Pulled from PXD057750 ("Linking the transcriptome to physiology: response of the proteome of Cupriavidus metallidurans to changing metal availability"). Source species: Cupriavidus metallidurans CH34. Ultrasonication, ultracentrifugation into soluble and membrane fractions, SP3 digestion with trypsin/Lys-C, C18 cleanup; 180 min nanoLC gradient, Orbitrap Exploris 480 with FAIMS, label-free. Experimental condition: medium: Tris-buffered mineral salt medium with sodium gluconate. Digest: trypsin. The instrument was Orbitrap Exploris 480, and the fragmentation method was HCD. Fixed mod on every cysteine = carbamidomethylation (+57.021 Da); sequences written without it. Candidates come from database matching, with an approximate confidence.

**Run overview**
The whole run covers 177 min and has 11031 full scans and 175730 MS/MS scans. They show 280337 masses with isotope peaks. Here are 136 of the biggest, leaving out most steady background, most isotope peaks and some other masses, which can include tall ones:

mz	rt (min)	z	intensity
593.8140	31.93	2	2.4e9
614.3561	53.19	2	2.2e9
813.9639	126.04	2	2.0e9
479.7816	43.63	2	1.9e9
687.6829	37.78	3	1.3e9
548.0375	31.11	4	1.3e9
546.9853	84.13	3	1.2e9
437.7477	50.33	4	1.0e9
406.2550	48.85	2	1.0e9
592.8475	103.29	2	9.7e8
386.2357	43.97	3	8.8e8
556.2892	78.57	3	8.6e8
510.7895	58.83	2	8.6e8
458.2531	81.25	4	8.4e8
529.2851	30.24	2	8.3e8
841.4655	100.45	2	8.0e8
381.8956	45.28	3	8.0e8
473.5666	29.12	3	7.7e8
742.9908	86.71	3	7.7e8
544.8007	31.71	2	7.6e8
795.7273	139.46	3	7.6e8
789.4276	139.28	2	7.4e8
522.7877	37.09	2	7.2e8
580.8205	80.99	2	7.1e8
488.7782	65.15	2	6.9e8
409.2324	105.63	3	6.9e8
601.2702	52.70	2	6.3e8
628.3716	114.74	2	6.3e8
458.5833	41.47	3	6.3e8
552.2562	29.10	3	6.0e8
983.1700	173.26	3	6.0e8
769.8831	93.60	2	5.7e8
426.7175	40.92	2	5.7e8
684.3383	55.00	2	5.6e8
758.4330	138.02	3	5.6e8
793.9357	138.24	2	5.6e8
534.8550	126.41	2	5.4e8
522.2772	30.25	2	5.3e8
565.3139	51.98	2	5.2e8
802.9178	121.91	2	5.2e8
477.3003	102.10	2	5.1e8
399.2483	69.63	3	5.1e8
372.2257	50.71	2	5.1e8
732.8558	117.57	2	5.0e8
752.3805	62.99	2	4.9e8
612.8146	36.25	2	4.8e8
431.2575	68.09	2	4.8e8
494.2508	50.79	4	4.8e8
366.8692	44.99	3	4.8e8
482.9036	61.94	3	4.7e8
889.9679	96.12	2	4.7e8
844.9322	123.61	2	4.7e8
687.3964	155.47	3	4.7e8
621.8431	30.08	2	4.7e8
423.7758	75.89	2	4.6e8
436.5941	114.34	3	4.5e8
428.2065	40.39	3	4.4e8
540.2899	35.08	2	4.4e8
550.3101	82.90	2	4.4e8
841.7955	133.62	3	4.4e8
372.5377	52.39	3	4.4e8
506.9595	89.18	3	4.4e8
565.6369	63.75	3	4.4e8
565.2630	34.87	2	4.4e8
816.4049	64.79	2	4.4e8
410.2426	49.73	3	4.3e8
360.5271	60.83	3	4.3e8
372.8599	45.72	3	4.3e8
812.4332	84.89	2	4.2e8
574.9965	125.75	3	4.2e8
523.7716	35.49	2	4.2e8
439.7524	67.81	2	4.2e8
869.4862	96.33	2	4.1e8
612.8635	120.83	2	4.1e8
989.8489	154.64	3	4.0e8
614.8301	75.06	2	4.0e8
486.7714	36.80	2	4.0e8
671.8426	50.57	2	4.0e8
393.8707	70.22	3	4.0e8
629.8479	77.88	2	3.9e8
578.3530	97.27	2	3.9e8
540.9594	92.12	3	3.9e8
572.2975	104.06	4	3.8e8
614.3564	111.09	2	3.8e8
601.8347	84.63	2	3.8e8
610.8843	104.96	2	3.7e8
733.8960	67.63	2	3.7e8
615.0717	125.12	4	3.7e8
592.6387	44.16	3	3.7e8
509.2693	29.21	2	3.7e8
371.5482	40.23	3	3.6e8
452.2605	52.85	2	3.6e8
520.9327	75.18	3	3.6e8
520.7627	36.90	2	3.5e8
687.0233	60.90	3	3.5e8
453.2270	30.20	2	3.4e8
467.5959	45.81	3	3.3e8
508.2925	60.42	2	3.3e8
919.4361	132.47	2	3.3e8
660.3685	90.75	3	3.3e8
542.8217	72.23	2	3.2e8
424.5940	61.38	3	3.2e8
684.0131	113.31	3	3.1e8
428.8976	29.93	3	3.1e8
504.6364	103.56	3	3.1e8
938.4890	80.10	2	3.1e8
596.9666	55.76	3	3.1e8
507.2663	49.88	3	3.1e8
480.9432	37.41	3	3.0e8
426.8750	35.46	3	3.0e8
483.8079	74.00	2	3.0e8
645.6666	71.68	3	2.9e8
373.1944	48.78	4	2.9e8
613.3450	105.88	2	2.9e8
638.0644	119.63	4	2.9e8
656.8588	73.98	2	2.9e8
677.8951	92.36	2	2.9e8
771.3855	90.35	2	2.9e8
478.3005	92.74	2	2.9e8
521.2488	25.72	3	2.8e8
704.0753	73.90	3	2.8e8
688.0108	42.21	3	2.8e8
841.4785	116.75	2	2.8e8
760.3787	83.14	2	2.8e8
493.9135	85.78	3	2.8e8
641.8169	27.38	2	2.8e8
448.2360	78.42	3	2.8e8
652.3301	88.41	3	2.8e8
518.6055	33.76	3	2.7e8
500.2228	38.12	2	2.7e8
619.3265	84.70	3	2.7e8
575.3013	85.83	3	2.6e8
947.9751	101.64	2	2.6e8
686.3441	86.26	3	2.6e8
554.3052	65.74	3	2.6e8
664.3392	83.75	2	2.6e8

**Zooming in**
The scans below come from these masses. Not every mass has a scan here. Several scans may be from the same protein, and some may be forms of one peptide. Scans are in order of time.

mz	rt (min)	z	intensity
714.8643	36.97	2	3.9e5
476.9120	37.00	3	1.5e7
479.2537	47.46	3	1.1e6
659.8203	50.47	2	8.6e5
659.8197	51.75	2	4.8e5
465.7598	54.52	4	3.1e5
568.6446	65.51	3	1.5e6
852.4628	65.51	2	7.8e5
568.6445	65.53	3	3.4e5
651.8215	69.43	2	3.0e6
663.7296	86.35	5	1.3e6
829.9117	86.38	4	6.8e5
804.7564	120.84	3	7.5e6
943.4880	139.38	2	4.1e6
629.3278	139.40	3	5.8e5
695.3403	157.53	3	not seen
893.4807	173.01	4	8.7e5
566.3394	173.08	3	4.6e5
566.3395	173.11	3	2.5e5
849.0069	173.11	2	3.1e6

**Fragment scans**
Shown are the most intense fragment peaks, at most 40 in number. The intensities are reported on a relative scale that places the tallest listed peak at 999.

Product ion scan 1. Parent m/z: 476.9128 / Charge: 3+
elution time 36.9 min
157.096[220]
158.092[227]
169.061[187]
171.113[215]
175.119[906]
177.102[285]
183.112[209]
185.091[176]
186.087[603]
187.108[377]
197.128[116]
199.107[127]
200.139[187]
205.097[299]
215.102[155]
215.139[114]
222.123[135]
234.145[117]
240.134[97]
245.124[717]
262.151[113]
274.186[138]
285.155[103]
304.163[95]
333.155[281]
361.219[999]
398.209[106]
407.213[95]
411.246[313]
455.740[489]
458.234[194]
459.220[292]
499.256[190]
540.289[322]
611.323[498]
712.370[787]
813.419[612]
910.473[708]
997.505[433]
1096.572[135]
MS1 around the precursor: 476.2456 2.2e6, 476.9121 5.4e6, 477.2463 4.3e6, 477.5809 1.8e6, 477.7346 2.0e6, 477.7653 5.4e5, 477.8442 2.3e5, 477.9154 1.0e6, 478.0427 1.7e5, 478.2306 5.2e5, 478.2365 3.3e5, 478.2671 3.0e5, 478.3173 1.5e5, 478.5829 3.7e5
Sequences that fit:
1. FGQVSPTTAEHVR, 0.99
Ion assignments:
175.12 → y(1)
274.19 → y(2)
411.25 → y(3)
540.29 → y(4)
611.32 → y(5)
712.37 → y(6)
813.42 → y(7)
407.21 → y(7)^2
910.47 → y(8)
455.74 → y(8)^2
997.51 → y(9)
499.26 → y(9)^2
1096.57 → y(10)
205.10 → b(2)
333.16 → b(3)
158.09 → y(1)-17
398.21 → y(7)-18^2
177.10 → a(2)
157.10 → internal SP-28
171.11 → internal PT-28
185.09 → internal SP
186.09 → internal GQ
187.11 → internal VS
199.11 → internal PT
285.16 → internal GQV

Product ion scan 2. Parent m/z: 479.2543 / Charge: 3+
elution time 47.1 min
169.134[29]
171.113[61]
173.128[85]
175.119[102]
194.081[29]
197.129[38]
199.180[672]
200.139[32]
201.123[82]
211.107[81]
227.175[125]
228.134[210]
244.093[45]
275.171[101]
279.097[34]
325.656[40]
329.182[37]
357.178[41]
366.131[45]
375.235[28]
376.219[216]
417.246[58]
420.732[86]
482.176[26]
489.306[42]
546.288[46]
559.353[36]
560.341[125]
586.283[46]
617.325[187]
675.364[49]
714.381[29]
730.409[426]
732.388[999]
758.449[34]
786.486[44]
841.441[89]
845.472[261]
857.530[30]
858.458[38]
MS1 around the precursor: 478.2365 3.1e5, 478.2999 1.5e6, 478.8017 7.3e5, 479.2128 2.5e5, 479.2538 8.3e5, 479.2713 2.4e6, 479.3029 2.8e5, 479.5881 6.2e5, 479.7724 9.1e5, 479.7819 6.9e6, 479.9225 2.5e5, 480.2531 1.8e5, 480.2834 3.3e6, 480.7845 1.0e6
Sequences that fit:
1. CPSHPVAQALLSR, 0.90
Ion assignments:
175.12 → y(1)
375.24 → y(3)
559.35 → y(5)
758.45 → y(7)
857.53 → y(8)
482.18 → b(4)
Likely also present: IIGDAITGAK, 2+, precursor 479.78. Ions: b(2) 227.18, y(3) 275.17, y(4) 376.22, y(6) 560.34, y(7) 675.36, y(8) 732.39, y(9) 845.47

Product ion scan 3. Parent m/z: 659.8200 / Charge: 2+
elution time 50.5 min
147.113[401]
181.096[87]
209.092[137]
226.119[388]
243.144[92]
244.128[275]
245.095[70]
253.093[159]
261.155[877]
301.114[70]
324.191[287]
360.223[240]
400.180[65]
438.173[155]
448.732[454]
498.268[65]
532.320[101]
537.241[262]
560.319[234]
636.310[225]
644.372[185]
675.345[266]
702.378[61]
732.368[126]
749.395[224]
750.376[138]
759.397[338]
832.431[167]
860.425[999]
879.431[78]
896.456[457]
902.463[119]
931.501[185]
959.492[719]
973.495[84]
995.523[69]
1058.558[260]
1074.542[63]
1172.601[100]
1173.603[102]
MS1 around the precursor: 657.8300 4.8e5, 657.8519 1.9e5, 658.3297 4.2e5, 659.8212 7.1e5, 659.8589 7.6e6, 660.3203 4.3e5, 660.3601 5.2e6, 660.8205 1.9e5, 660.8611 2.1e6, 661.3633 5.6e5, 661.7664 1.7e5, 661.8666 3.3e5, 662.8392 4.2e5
Sequences that fit:
1. M[Oxidation]PTAAELDEAVR, 0.90
Ion assignments:
702.38 → y(6)
902.46 → y(8)
973.50 → y(9)
1074.54 → y(10)
245.10 → b(2)
181.10 → b(2)-64

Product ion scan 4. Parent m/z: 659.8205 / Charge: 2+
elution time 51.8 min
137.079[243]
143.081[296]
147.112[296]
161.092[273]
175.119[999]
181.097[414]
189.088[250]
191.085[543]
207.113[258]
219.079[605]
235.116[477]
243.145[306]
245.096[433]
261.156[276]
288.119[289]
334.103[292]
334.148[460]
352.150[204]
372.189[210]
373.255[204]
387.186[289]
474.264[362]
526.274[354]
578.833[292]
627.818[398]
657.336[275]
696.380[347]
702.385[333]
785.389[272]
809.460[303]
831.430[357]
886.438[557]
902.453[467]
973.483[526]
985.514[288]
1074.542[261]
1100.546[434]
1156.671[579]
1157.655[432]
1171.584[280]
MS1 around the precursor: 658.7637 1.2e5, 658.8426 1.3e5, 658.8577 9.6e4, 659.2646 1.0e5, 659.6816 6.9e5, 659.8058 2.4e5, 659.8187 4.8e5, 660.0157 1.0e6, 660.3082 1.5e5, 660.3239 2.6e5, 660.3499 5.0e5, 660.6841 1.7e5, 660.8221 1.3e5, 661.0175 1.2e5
Same precursor as scan 3. The peaks in common include scan 3's b(2), y(6), y(8), y(9) and y(10).
Sequences that fit:
1. M[Oxidation]PTAAELDEAVR, 0.99
Ion assignments:
175.12 → y(1)
474.26 → y(4)
702.39 → y(6)
831.43 → y(7)
902.45 → y(8)
973.48 → y(9)
1074.54 → y(10)
1171.58 → y(11)
245.10 → b(2)
181.10 → b(2)-64
627.82 → p-64^2
Likely also present: M[Oxidation]ADVTQTYFAR, 2+, precursor 659.81. Ions: b(2) 219.08, y(5) 657.34, y(6) 785.39, y(7) 886.44, y(8) 985.51

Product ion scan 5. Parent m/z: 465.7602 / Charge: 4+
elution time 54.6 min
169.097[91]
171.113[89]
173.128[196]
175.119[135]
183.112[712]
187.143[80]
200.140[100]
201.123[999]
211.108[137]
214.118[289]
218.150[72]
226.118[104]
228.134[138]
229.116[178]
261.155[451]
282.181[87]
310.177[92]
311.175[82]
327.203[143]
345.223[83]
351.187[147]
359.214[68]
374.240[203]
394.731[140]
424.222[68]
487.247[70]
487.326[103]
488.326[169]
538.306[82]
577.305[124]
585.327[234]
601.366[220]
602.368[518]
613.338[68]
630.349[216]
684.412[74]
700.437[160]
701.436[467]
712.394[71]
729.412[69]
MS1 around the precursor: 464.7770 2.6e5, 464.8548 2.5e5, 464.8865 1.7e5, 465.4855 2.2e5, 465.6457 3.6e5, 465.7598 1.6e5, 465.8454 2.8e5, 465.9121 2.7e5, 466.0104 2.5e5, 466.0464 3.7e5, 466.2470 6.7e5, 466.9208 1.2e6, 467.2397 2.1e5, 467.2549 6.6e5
Sequences that fit:
1. RAAHIPAAVAGGQDSIGLR, 0.90
Ion assignments:
175.12 → y(1)
345.22 → y(3)
487.25 → y(10)^2
359.21 → b(7)^2
394.73 → b(8)^2
Likely also present: EVVNLLNK, 2+, precursor 464.78. Ions: b(2) 229.12, y(2) 261.16, y(3) 374.24, y(4) 487.33, y(5) 601.37, y(6) 700.44

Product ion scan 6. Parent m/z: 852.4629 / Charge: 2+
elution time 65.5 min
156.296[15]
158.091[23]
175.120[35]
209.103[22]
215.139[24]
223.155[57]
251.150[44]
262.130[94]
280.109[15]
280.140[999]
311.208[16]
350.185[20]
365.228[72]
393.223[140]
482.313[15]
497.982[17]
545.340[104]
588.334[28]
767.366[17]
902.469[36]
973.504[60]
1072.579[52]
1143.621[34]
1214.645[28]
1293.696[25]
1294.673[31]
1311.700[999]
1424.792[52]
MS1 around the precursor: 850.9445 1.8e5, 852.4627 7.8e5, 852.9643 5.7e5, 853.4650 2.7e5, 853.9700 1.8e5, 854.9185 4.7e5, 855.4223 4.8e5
Sequences that fit:
1. AAHIPAAVAGGQDSIGLR, 0.99
Ion assignments:
175.12 → y(1)
545.34 → y(5)
902.47 → y(9)
973.50 → y(10)
1072.58 → y(11)
1143.62 → y(12)
1214.65 → y(13)
1311.70 → y(14)
1424.79 → y(15)
280.14 → b(3)
393.22 → b(4)
158.09 → y(1)-17
1293.70 → y(14)-18
1294.67 → y(14)-17
262.13 → b(3)-18
365.23 → a(4)
209.10 → internal AH
223.16 → internal HI-28
251.15 → internal HI

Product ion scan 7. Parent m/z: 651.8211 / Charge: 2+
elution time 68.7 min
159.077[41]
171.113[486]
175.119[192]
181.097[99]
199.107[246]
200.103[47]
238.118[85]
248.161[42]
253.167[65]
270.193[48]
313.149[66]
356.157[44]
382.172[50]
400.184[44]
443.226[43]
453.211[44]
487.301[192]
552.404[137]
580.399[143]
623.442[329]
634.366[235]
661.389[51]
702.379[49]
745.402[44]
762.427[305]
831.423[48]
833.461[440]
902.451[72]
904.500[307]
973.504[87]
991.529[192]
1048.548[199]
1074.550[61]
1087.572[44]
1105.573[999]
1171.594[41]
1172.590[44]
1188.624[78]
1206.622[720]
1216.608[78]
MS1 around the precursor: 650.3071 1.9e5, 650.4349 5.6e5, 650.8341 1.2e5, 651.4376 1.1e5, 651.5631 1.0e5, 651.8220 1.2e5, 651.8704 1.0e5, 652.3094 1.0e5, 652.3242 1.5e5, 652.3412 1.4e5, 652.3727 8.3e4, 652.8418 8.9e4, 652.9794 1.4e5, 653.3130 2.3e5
Compared with scan 3, this peptide measures about 16.00 Da lighter. The peaks in common include scan 3's y(6), y(8), y(9) and y(10).
Sequences that fit:
1. MPTAAELDEAVR, 0.90
Ion assignments:
175.12 → y(1)
702.38 → y(6)
831.42 → y(7)
902.45 → y(8)
973.50 → y(9)
1074.55 → y(10)
1171.59 → y(11)
443.23 → y(8)-17^2
1172.59 → y(11) 13C

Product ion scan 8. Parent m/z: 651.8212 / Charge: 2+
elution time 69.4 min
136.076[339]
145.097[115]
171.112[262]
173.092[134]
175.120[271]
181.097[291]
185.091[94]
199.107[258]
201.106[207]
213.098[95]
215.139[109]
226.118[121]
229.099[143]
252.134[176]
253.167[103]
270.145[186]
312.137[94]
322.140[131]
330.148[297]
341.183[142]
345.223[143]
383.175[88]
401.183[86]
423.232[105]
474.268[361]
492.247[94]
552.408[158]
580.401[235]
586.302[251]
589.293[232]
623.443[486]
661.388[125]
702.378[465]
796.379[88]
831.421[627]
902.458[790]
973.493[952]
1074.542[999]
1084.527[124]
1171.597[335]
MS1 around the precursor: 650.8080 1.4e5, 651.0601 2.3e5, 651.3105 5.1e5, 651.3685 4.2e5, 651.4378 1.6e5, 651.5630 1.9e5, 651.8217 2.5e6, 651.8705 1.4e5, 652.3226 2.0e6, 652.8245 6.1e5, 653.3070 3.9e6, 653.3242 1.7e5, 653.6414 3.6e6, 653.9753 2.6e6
Same precursor as scan 7. Shared peaks include scan 7's y(1), y(6), y(7), y(8), y(9), y(10) and y(11).
Sequences that fit:
1. MPTAAELDEAVR, 0.99
Ion assignments:
175.12 → y(1)
345.22 → y(3)
474.27 → y(4)
589.29 → y(5)
702.38 → y(6)
831.42 → y(7)
902.46 → y(8)
973.49 → y(9)
1074.54 → y(10)
1171.60 → y(11)
586.30 → y(11)^2
229.10 → b(2)
330.15 → b(3)
401.18 → b(4)
312.14 → b(3)-18
383.18 → b(4)-18
201.11 → a(2)
145.10 → internal TA-28
171.11 → internal AV
173.09 → internal TA
181.10 → internal PT-18
199.11 → internal PT
252.13 → internal PTA-18
270.15 → internal PTA
341.18 → internal PTAA

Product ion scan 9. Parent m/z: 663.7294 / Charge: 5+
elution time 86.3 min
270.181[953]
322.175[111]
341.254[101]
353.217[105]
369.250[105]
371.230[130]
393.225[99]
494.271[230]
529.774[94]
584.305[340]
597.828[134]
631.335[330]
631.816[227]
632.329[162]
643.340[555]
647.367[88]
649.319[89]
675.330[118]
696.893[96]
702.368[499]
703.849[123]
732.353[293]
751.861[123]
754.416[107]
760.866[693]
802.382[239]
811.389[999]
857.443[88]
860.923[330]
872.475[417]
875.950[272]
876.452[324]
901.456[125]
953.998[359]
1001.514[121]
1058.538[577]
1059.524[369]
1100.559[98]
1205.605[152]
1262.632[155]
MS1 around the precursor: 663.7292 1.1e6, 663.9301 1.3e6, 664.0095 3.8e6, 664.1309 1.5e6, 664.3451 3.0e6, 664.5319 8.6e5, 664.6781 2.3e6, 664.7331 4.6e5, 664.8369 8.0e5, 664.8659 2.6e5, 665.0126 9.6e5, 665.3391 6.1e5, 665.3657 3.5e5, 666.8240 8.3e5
Sequences that fit:
1. GRPSNHPVIVHVVDGADVGYWSDDVPEAAQK, 0.90
Ion assignments:
643.34 → y(6)
322.18 → y(6)^2
857.44 → y(8)
649.32 → b(6)
597.83 → b(11)^2
647.37 → b(12)^2
696.89 → b(13)^2
754.42 → b(14)^2
875.95 → b(17)^2
584.31 → b(17)^3
954.00 → b(19)^2
876.45 → b(17)^2 13C
Likely also present: VAVVTGGGSGFGEGIAHTFAR, 3+, precursor 664.01. Ions: b(3) 270.18, b(4) 369.25, y(3) 393.23, y(4) 494.27, y(5) 631.34, y(6) 702.37, y(8) 872.48, y(9) 1001.51, y(10) 1058.54, y(11) 1205.61, y(12) 1262.63

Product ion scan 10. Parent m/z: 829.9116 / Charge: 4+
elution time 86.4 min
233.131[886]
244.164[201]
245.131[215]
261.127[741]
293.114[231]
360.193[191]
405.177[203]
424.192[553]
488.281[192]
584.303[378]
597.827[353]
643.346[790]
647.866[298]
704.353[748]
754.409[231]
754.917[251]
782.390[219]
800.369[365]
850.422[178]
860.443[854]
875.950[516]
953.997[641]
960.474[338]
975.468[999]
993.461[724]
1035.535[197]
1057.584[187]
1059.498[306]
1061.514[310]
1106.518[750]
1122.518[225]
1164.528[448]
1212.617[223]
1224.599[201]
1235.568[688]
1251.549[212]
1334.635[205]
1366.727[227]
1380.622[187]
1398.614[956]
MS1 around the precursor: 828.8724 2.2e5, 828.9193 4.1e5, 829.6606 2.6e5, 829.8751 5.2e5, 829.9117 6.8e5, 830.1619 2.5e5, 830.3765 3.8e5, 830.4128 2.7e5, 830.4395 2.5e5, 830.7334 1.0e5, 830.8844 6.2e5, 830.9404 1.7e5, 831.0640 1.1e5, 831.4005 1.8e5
Sequences that fit:
1. GRPSNHPVIVHVVDGADVGYWSDDVPEAAQK via the M+2 peak, 0.90
Ion assignments:
643.35 → y(6)
1059.50 → y(10)
1057.58 → b(10)
597.83 → b(11)^2
754.41 → b(14)^2
875.95 → b(17)^2
584.30 → b(17)^3
954.00 → b(19)^2
1035.54 → b(20)^2
754.92 → b(14)^2 13C

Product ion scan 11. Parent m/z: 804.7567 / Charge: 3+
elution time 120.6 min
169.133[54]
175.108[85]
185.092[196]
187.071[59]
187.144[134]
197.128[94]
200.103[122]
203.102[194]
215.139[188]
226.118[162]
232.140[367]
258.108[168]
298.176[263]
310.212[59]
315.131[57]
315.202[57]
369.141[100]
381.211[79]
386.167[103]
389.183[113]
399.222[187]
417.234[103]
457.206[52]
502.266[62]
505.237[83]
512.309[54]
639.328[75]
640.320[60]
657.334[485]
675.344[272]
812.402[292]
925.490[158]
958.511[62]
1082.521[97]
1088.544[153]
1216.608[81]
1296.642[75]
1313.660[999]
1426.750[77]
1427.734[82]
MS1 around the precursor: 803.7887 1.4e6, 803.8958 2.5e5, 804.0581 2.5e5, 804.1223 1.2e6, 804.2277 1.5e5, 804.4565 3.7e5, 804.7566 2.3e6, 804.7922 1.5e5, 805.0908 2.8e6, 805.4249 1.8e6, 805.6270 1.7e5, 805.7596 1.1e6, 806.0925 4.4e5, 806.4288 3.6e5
Sequences that fit:
1. TTLTLAQADALPQYLHGLSADGR, 0.99
Ion assignments:
232.14 → y(2)
505.24 → y(5)
675.34 → y(7)
812.40 → y(8)
925.49 → y(9)
1088.54 → y(10)
1216.61 → y(11)
1313.66 → y(12)
657.33 → y(12)^2
1426.75 → y(13)
203.10 → b(2)
417.23 → b(4)
1296.64 → y(12)-17
185.09 → b(2)-18
298.18 → b(3)-18
399.22 → b(4)-18
512.31 → b(5)-18
175.11 → a(2)
187.07 → internal AD
187.14 → internal TL-28
197.13 → internal TL-18
200.10 → internal AQ
215.14 → internal TL
226.12 → internal PQ
258.11 → internal ADA
315.13 → internal QAD
386.17 → internal AQAD
389.18 → internal PQY
502.27 → internal LPQY
639.33 → internal PQYLH

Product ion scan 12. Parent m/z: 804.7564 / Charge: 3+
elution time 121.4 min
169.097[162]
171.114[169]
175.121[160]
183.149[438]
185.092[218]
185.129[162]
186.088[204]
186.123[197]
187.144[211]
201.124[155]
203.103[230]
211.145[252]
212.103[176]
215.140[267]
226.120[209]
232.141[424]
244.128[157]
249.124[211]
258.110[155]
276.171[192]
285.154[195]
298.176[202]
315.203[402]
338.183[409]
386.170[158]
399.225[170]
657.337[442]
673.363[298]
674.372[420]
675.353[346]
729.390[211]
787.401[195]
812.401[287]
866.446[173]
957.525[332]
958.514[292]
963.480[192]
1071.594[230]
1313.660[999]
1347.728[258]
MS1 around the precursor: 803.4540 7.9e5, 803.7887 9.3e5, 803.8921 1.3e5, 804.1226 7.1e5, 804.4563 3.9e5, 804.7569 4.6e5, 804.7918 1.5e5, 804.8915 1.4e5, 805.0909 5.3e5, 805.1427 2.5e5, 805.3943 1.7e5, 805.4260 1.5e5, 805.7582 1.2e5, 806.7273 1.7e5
Same precursor as scan 11. The peaks in common include scan 11's b(2), y(2), y(7), y(8), y(12) and y(12)^2.
Sequences that fit:
1. TTLTLAQADALPQYLHGLSADGR, 0.90
Ion assignments:
175.12 → y(1)
232.14 → y(2)
675.35 → y(7)
812.40 → y(8)
1313.66 → y(12)
657.34 → y(12)^2
203.10 → b(2)
185.09 → b(2)-18
298.18 → b(3)-18
399.23 → b(4)-18
258.11 → internal ADA
386.17 → internal AQAD

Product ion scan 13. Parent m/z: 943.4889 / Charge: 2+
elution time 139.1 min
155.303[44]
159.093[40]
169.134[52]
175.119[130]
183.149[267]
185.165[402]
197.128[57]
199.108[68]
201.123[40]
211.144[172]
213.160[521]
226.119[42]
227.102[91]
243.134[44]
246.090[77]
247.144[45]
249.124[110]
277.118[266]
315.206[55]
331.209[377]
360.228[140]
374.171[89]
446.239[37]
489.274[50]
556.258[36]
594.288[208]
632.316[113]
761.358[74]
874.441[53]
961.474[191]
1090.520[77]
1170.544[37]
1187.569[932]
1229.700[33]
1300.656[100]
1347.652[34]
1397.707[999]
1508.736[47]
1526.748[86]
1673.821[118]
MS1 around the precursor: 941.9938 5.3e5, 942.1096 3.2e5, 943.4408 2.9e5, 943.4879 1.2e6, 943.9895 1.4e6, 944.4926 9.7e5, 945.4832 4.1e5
Sequences that fit:
1. LVFEPLPESLEWDGVR, 0.99
Ion assignments:
175.12 → y(1)
331.21 → y(3)
446.24 → y(4)
632.32 → y(5)
761.36 → y(6)
874.44 → y(7)
961.47 → y(8)
1090.52 → y(9)
1187.57 → y(10)
594.29 → y(10)^2
1300.66 → y(11)
1397.71 → y(12)
1526.75 → y(13)
1673.82 → y(14)
213.16 → b(2)
360.23 → b(3)
489.27 → b(4)
1170.54 → y(10)-17
1508.74 → y(13)-18
185.17 → a(2)
183.15 → internal PL-28
199.11 → internal EP-28
201.12 → internal SL
211.14 → internal PL
227.10 → internal EP
243.13 → internal LE
247.14 → internal VF
249.12 → internal FE-28
277.12 → internal FE
374.17 → internal FEP
556.26 → internal PESLE
159.09 → Imm-W

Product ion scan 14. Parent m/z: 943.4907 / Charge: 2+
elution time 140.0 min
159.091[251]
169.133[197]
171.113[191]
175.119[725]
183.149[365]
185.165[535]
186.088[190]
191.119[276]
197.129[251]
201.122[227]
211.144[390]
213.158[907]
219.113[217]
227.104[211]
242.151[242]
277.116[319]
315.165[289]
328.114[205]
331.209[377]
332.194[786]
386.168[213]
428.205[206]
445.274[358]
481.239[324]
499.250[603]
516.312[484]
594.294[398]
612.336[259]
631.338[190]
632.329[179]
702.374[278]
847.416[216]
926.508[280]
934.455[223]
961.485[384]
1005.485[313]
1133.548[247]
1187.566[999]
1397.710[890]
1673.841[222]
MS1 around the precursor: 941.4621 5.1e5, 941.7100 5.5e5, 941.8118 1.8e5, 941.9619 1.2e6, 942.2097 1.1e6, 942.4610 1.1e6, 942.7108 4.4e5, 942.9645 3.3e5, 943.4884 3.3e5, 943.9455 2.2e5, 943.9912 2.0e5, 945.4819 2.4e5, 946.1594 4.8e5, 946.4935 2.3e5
The same precursor as scan 13. Shared peaks include scan 13's b(2), y(1), y(3), y(8), y(10), y(10)^2, y(12) and y(14).
Sequences that fit:
1. LVFEPLPESLEWDGVR, 0.90
Ion assignments:
175.12 → y(1)
331.21 → y(3)
961.49 → y(8)
481.24 → y(8)^2
1187.57 → y(10)
594.29 → y(10)^2
1397.71 → y(12)
1673.84 → y(14)
213.16 → b(2)
185.17 → a(2)
183.15 → internal PL-28
201.12 → internal SL
211.14 → internal PL
227.10 → internal EP
159.09 → Imm-W

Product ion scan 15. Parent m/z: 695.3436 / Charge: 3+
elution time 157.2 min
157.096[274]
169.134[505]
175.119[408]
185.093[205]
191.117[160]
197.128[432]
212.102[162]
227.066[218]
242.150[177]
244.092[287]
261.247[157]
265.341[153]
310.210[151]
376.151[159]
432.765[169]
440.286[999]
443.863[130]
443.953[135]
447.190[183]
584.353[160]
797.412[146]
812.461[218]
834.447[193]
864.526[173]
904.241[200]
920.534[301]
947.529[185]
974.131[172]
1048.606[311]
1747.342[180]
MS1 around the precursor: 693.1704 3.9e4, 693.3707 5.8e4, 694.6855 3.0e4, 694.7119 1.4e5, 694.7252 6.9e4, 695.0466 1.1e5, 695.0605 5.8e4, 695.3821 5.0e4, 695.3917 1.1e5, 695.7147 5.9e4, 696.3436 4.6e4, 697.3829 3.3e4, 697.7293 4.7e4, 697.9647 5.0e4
Sequences that fit: no confident match

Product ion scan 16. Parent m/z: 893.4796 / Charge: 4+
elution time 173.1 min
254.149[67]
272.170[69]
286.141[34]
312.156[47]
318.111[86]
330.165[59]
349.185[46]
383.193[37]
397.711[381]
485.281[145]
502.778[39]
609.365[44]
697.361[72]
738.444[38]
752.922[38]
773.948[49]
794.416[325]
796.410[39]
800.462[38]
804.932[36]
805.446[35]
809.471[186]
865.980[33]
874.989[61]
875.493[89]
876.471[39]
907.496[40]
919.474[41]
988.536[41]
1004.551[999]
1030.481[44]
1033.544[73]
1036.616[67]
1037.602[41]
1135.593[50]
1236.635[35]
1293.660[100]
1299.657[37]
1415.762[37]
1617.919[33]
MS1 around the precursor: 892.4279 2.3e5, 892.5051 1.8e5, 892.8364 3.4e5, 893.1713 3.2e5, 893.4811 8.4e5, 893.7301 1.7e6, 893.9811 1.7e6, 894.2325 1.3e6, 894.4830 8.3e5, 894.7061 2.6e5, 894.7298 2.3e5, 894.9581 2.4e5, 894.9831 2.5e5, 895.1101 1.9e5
Sequences that fit:
1. LDTAGPVLLRPGAITAAMMADVLGTMPLPPDAAAPR, 0.90
Ion assignments:
272.17 → y(2)
485.28 → y(5)
697.36 → y(7)
349.19 → y(7)^2
794.42 → y(8)
397.71 → y(8)^2
907.50 → y(9)
1004.55 → y(10)
502.78 → y(10)^2
1135.59 → y(11)
1236.64 → y(12)
1293.66 → y(13)
330.17 → b(3)
1036.62 → b(10)
773.95 → b(16)^2
1617.92 → b(17)
809.47 → b(17)^2
874.99 → b(18)^2
1033.54 → b(21)^2
312.16 → b(3)-18
383.19 → b(4)-18
800.46 → b(17)-18^2
865.98 → b(18)-18^2
254.15 → internal GPV
286.14 → internal ADV
318.11 → internal MAD
875.49 → b(18)^2 13C

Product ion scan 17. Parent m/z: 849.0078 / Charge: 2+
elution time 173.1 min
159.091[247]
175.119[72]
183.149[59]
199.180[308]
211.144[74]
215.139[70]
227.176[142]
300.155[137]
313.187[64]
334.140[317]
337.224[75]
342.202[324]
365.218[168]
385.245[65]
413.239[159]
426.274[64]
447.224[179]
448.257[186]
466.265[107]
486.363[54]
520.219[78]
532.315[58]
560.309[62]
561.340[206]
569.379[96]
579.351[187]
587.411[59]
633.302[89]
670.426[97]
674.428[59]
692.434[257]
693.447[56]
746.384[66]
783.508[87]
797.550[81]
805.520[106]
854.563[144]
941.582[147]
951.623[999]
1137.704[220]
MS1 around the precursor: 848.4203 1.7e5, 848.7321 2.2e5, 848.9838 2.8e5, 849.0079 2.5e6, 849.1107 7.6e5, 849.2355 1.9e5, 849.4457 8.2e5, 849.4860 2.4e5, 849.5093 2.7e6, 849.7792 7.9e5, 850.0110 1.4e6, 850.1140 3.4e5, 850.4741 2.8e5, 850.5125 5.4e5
Sequences that fit:
1. LIDAFWPGPLTIILK, 0.99
Ion assignments:
486.36 → y(4)
587.41 → y(5)
797.55 → y(7)
854.56 → y(8)
951.62 → y(9)
1137.70 → y(10)
227.18 → b(2)
342.20 → b(3)
413.24 → b(4)
560.31 → b(5)
746.38 → b(6)
199.18 → a(2)
385.25 → a(4)
532.32 → a(5)
183.15 → internal PL-28
211.14 → internal PL
215.14 → internal LT
300.16 → internal IDA
334.14 → internal DAF
365.22 → internal PGPL
447.22 → internal IDAF
466.27 → internal PGPLT
520.22 → internal DAFW
579.35 → internal PGPLTI
159.09 → Imm-W

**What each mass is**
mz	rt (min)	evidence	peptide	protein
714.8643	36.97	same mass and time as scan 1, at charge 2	FGQVSPTTAEHVR	Threonylcarbamoyl-AMP synthase (Q1LR33)
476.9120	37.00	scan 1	FGQVSPTTAEHVR	Threonylcarbamoyl-AMP synthase (Q1LR33)
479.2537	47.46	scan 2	CPSHPVAQALLSR	Threonylcarbamoyl-AMP synthase (Q1LR33)
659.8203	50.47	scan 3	M[Oxidation]PTAAELDEAVR	Threonylcarbamoyl-AMP synthase (Q1LR33)
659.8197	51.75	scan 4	M[Oxidation]PTAAELDEAVR	Threonylcarbamoyl-AMP synthase (Q1LR33)
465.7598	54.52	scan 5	RAAHIPAAVAGGQDSIGLR	Threonylcarbamoyl-AMP synthase (Q1LR33)
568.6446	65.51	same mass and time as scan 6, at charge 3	AAHIPAAVAGGQDSIGLR	Threonylcarbamoyl-AMP synthase (Q1LR33)
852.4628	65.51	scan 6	AAHIPAAVAGGQDSIGLR	Threonylcarbamoyl-AMP synthase (Q1LR33)
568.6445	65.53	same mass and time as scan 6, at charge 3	AAHIPAAVAGGQDSIGLR	Threonylcarbamoyl-AMP synthase (Q1LR33)
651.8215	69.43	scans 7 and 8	MPTAAELDEAVR	Threonylcarbamoyl-AMP synthase (Q1LR33)
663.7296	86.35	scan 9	GRPSNHPVIVHVVDGADVGYWSDDVPEAAQK	Threonylcarbamoyl-AMP synthase (Q1LR33)
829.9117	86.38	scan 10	GRPSNHPVIVHVVDGADVGYWSDDVPEAAQK via the M+2 peak	Threonylcarbamoyl-AMP synthase (Q1LR33)
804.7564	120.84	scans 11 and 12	TTLTLAQADALPQYLHGLSADGR	Threonylcarbamoyl-AMP synthase (Q1LR33)
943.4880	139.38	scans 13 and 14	LVFEPLPESLEWDGVR	Threonylcarbamoyl-AMP synthase (Q1LR33)
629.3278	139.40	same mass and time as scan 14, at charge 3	LVFEPLPESLEWDGVR	Threonylcarbamoyl-AMP synthase (Q1LR33)
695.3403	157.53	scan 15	unlabelled	-
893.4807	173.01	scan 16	LDTAGPVLLRPGAITAAMMADVLGTMPLPPDAAAPR	Threonylcarbamoyl-AMP synthase (Q1LR33)
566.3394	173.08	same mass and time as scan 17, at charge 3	LIDAFWPGPLTIILK	Threonylcarbamoyl-AMP synthase (Q1LR33)
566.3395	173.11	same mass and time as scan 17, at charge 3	LIDAFWPGPLTIILK	Threonylcarbamoyl-AMP synthase (Q1LR33)
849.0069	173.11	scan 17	LIDAFWPGPLTIILK	Threonylcarbamoyl-AMP synthase (Q1LR33)

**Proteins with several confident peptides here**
- Scans 1, 2, 3, 4, 5, 6, 7, 8, 9, 10, 11, 12, 13, 14, 16 and 17: 10 peptides of Threonylcarbamoyl-AMP synthase (Rmet_0507, Q1LR33). These scans cover residues 5-16, 52-129, 145-157, 186-221, 234-256 and 302-317 of its 330 residues.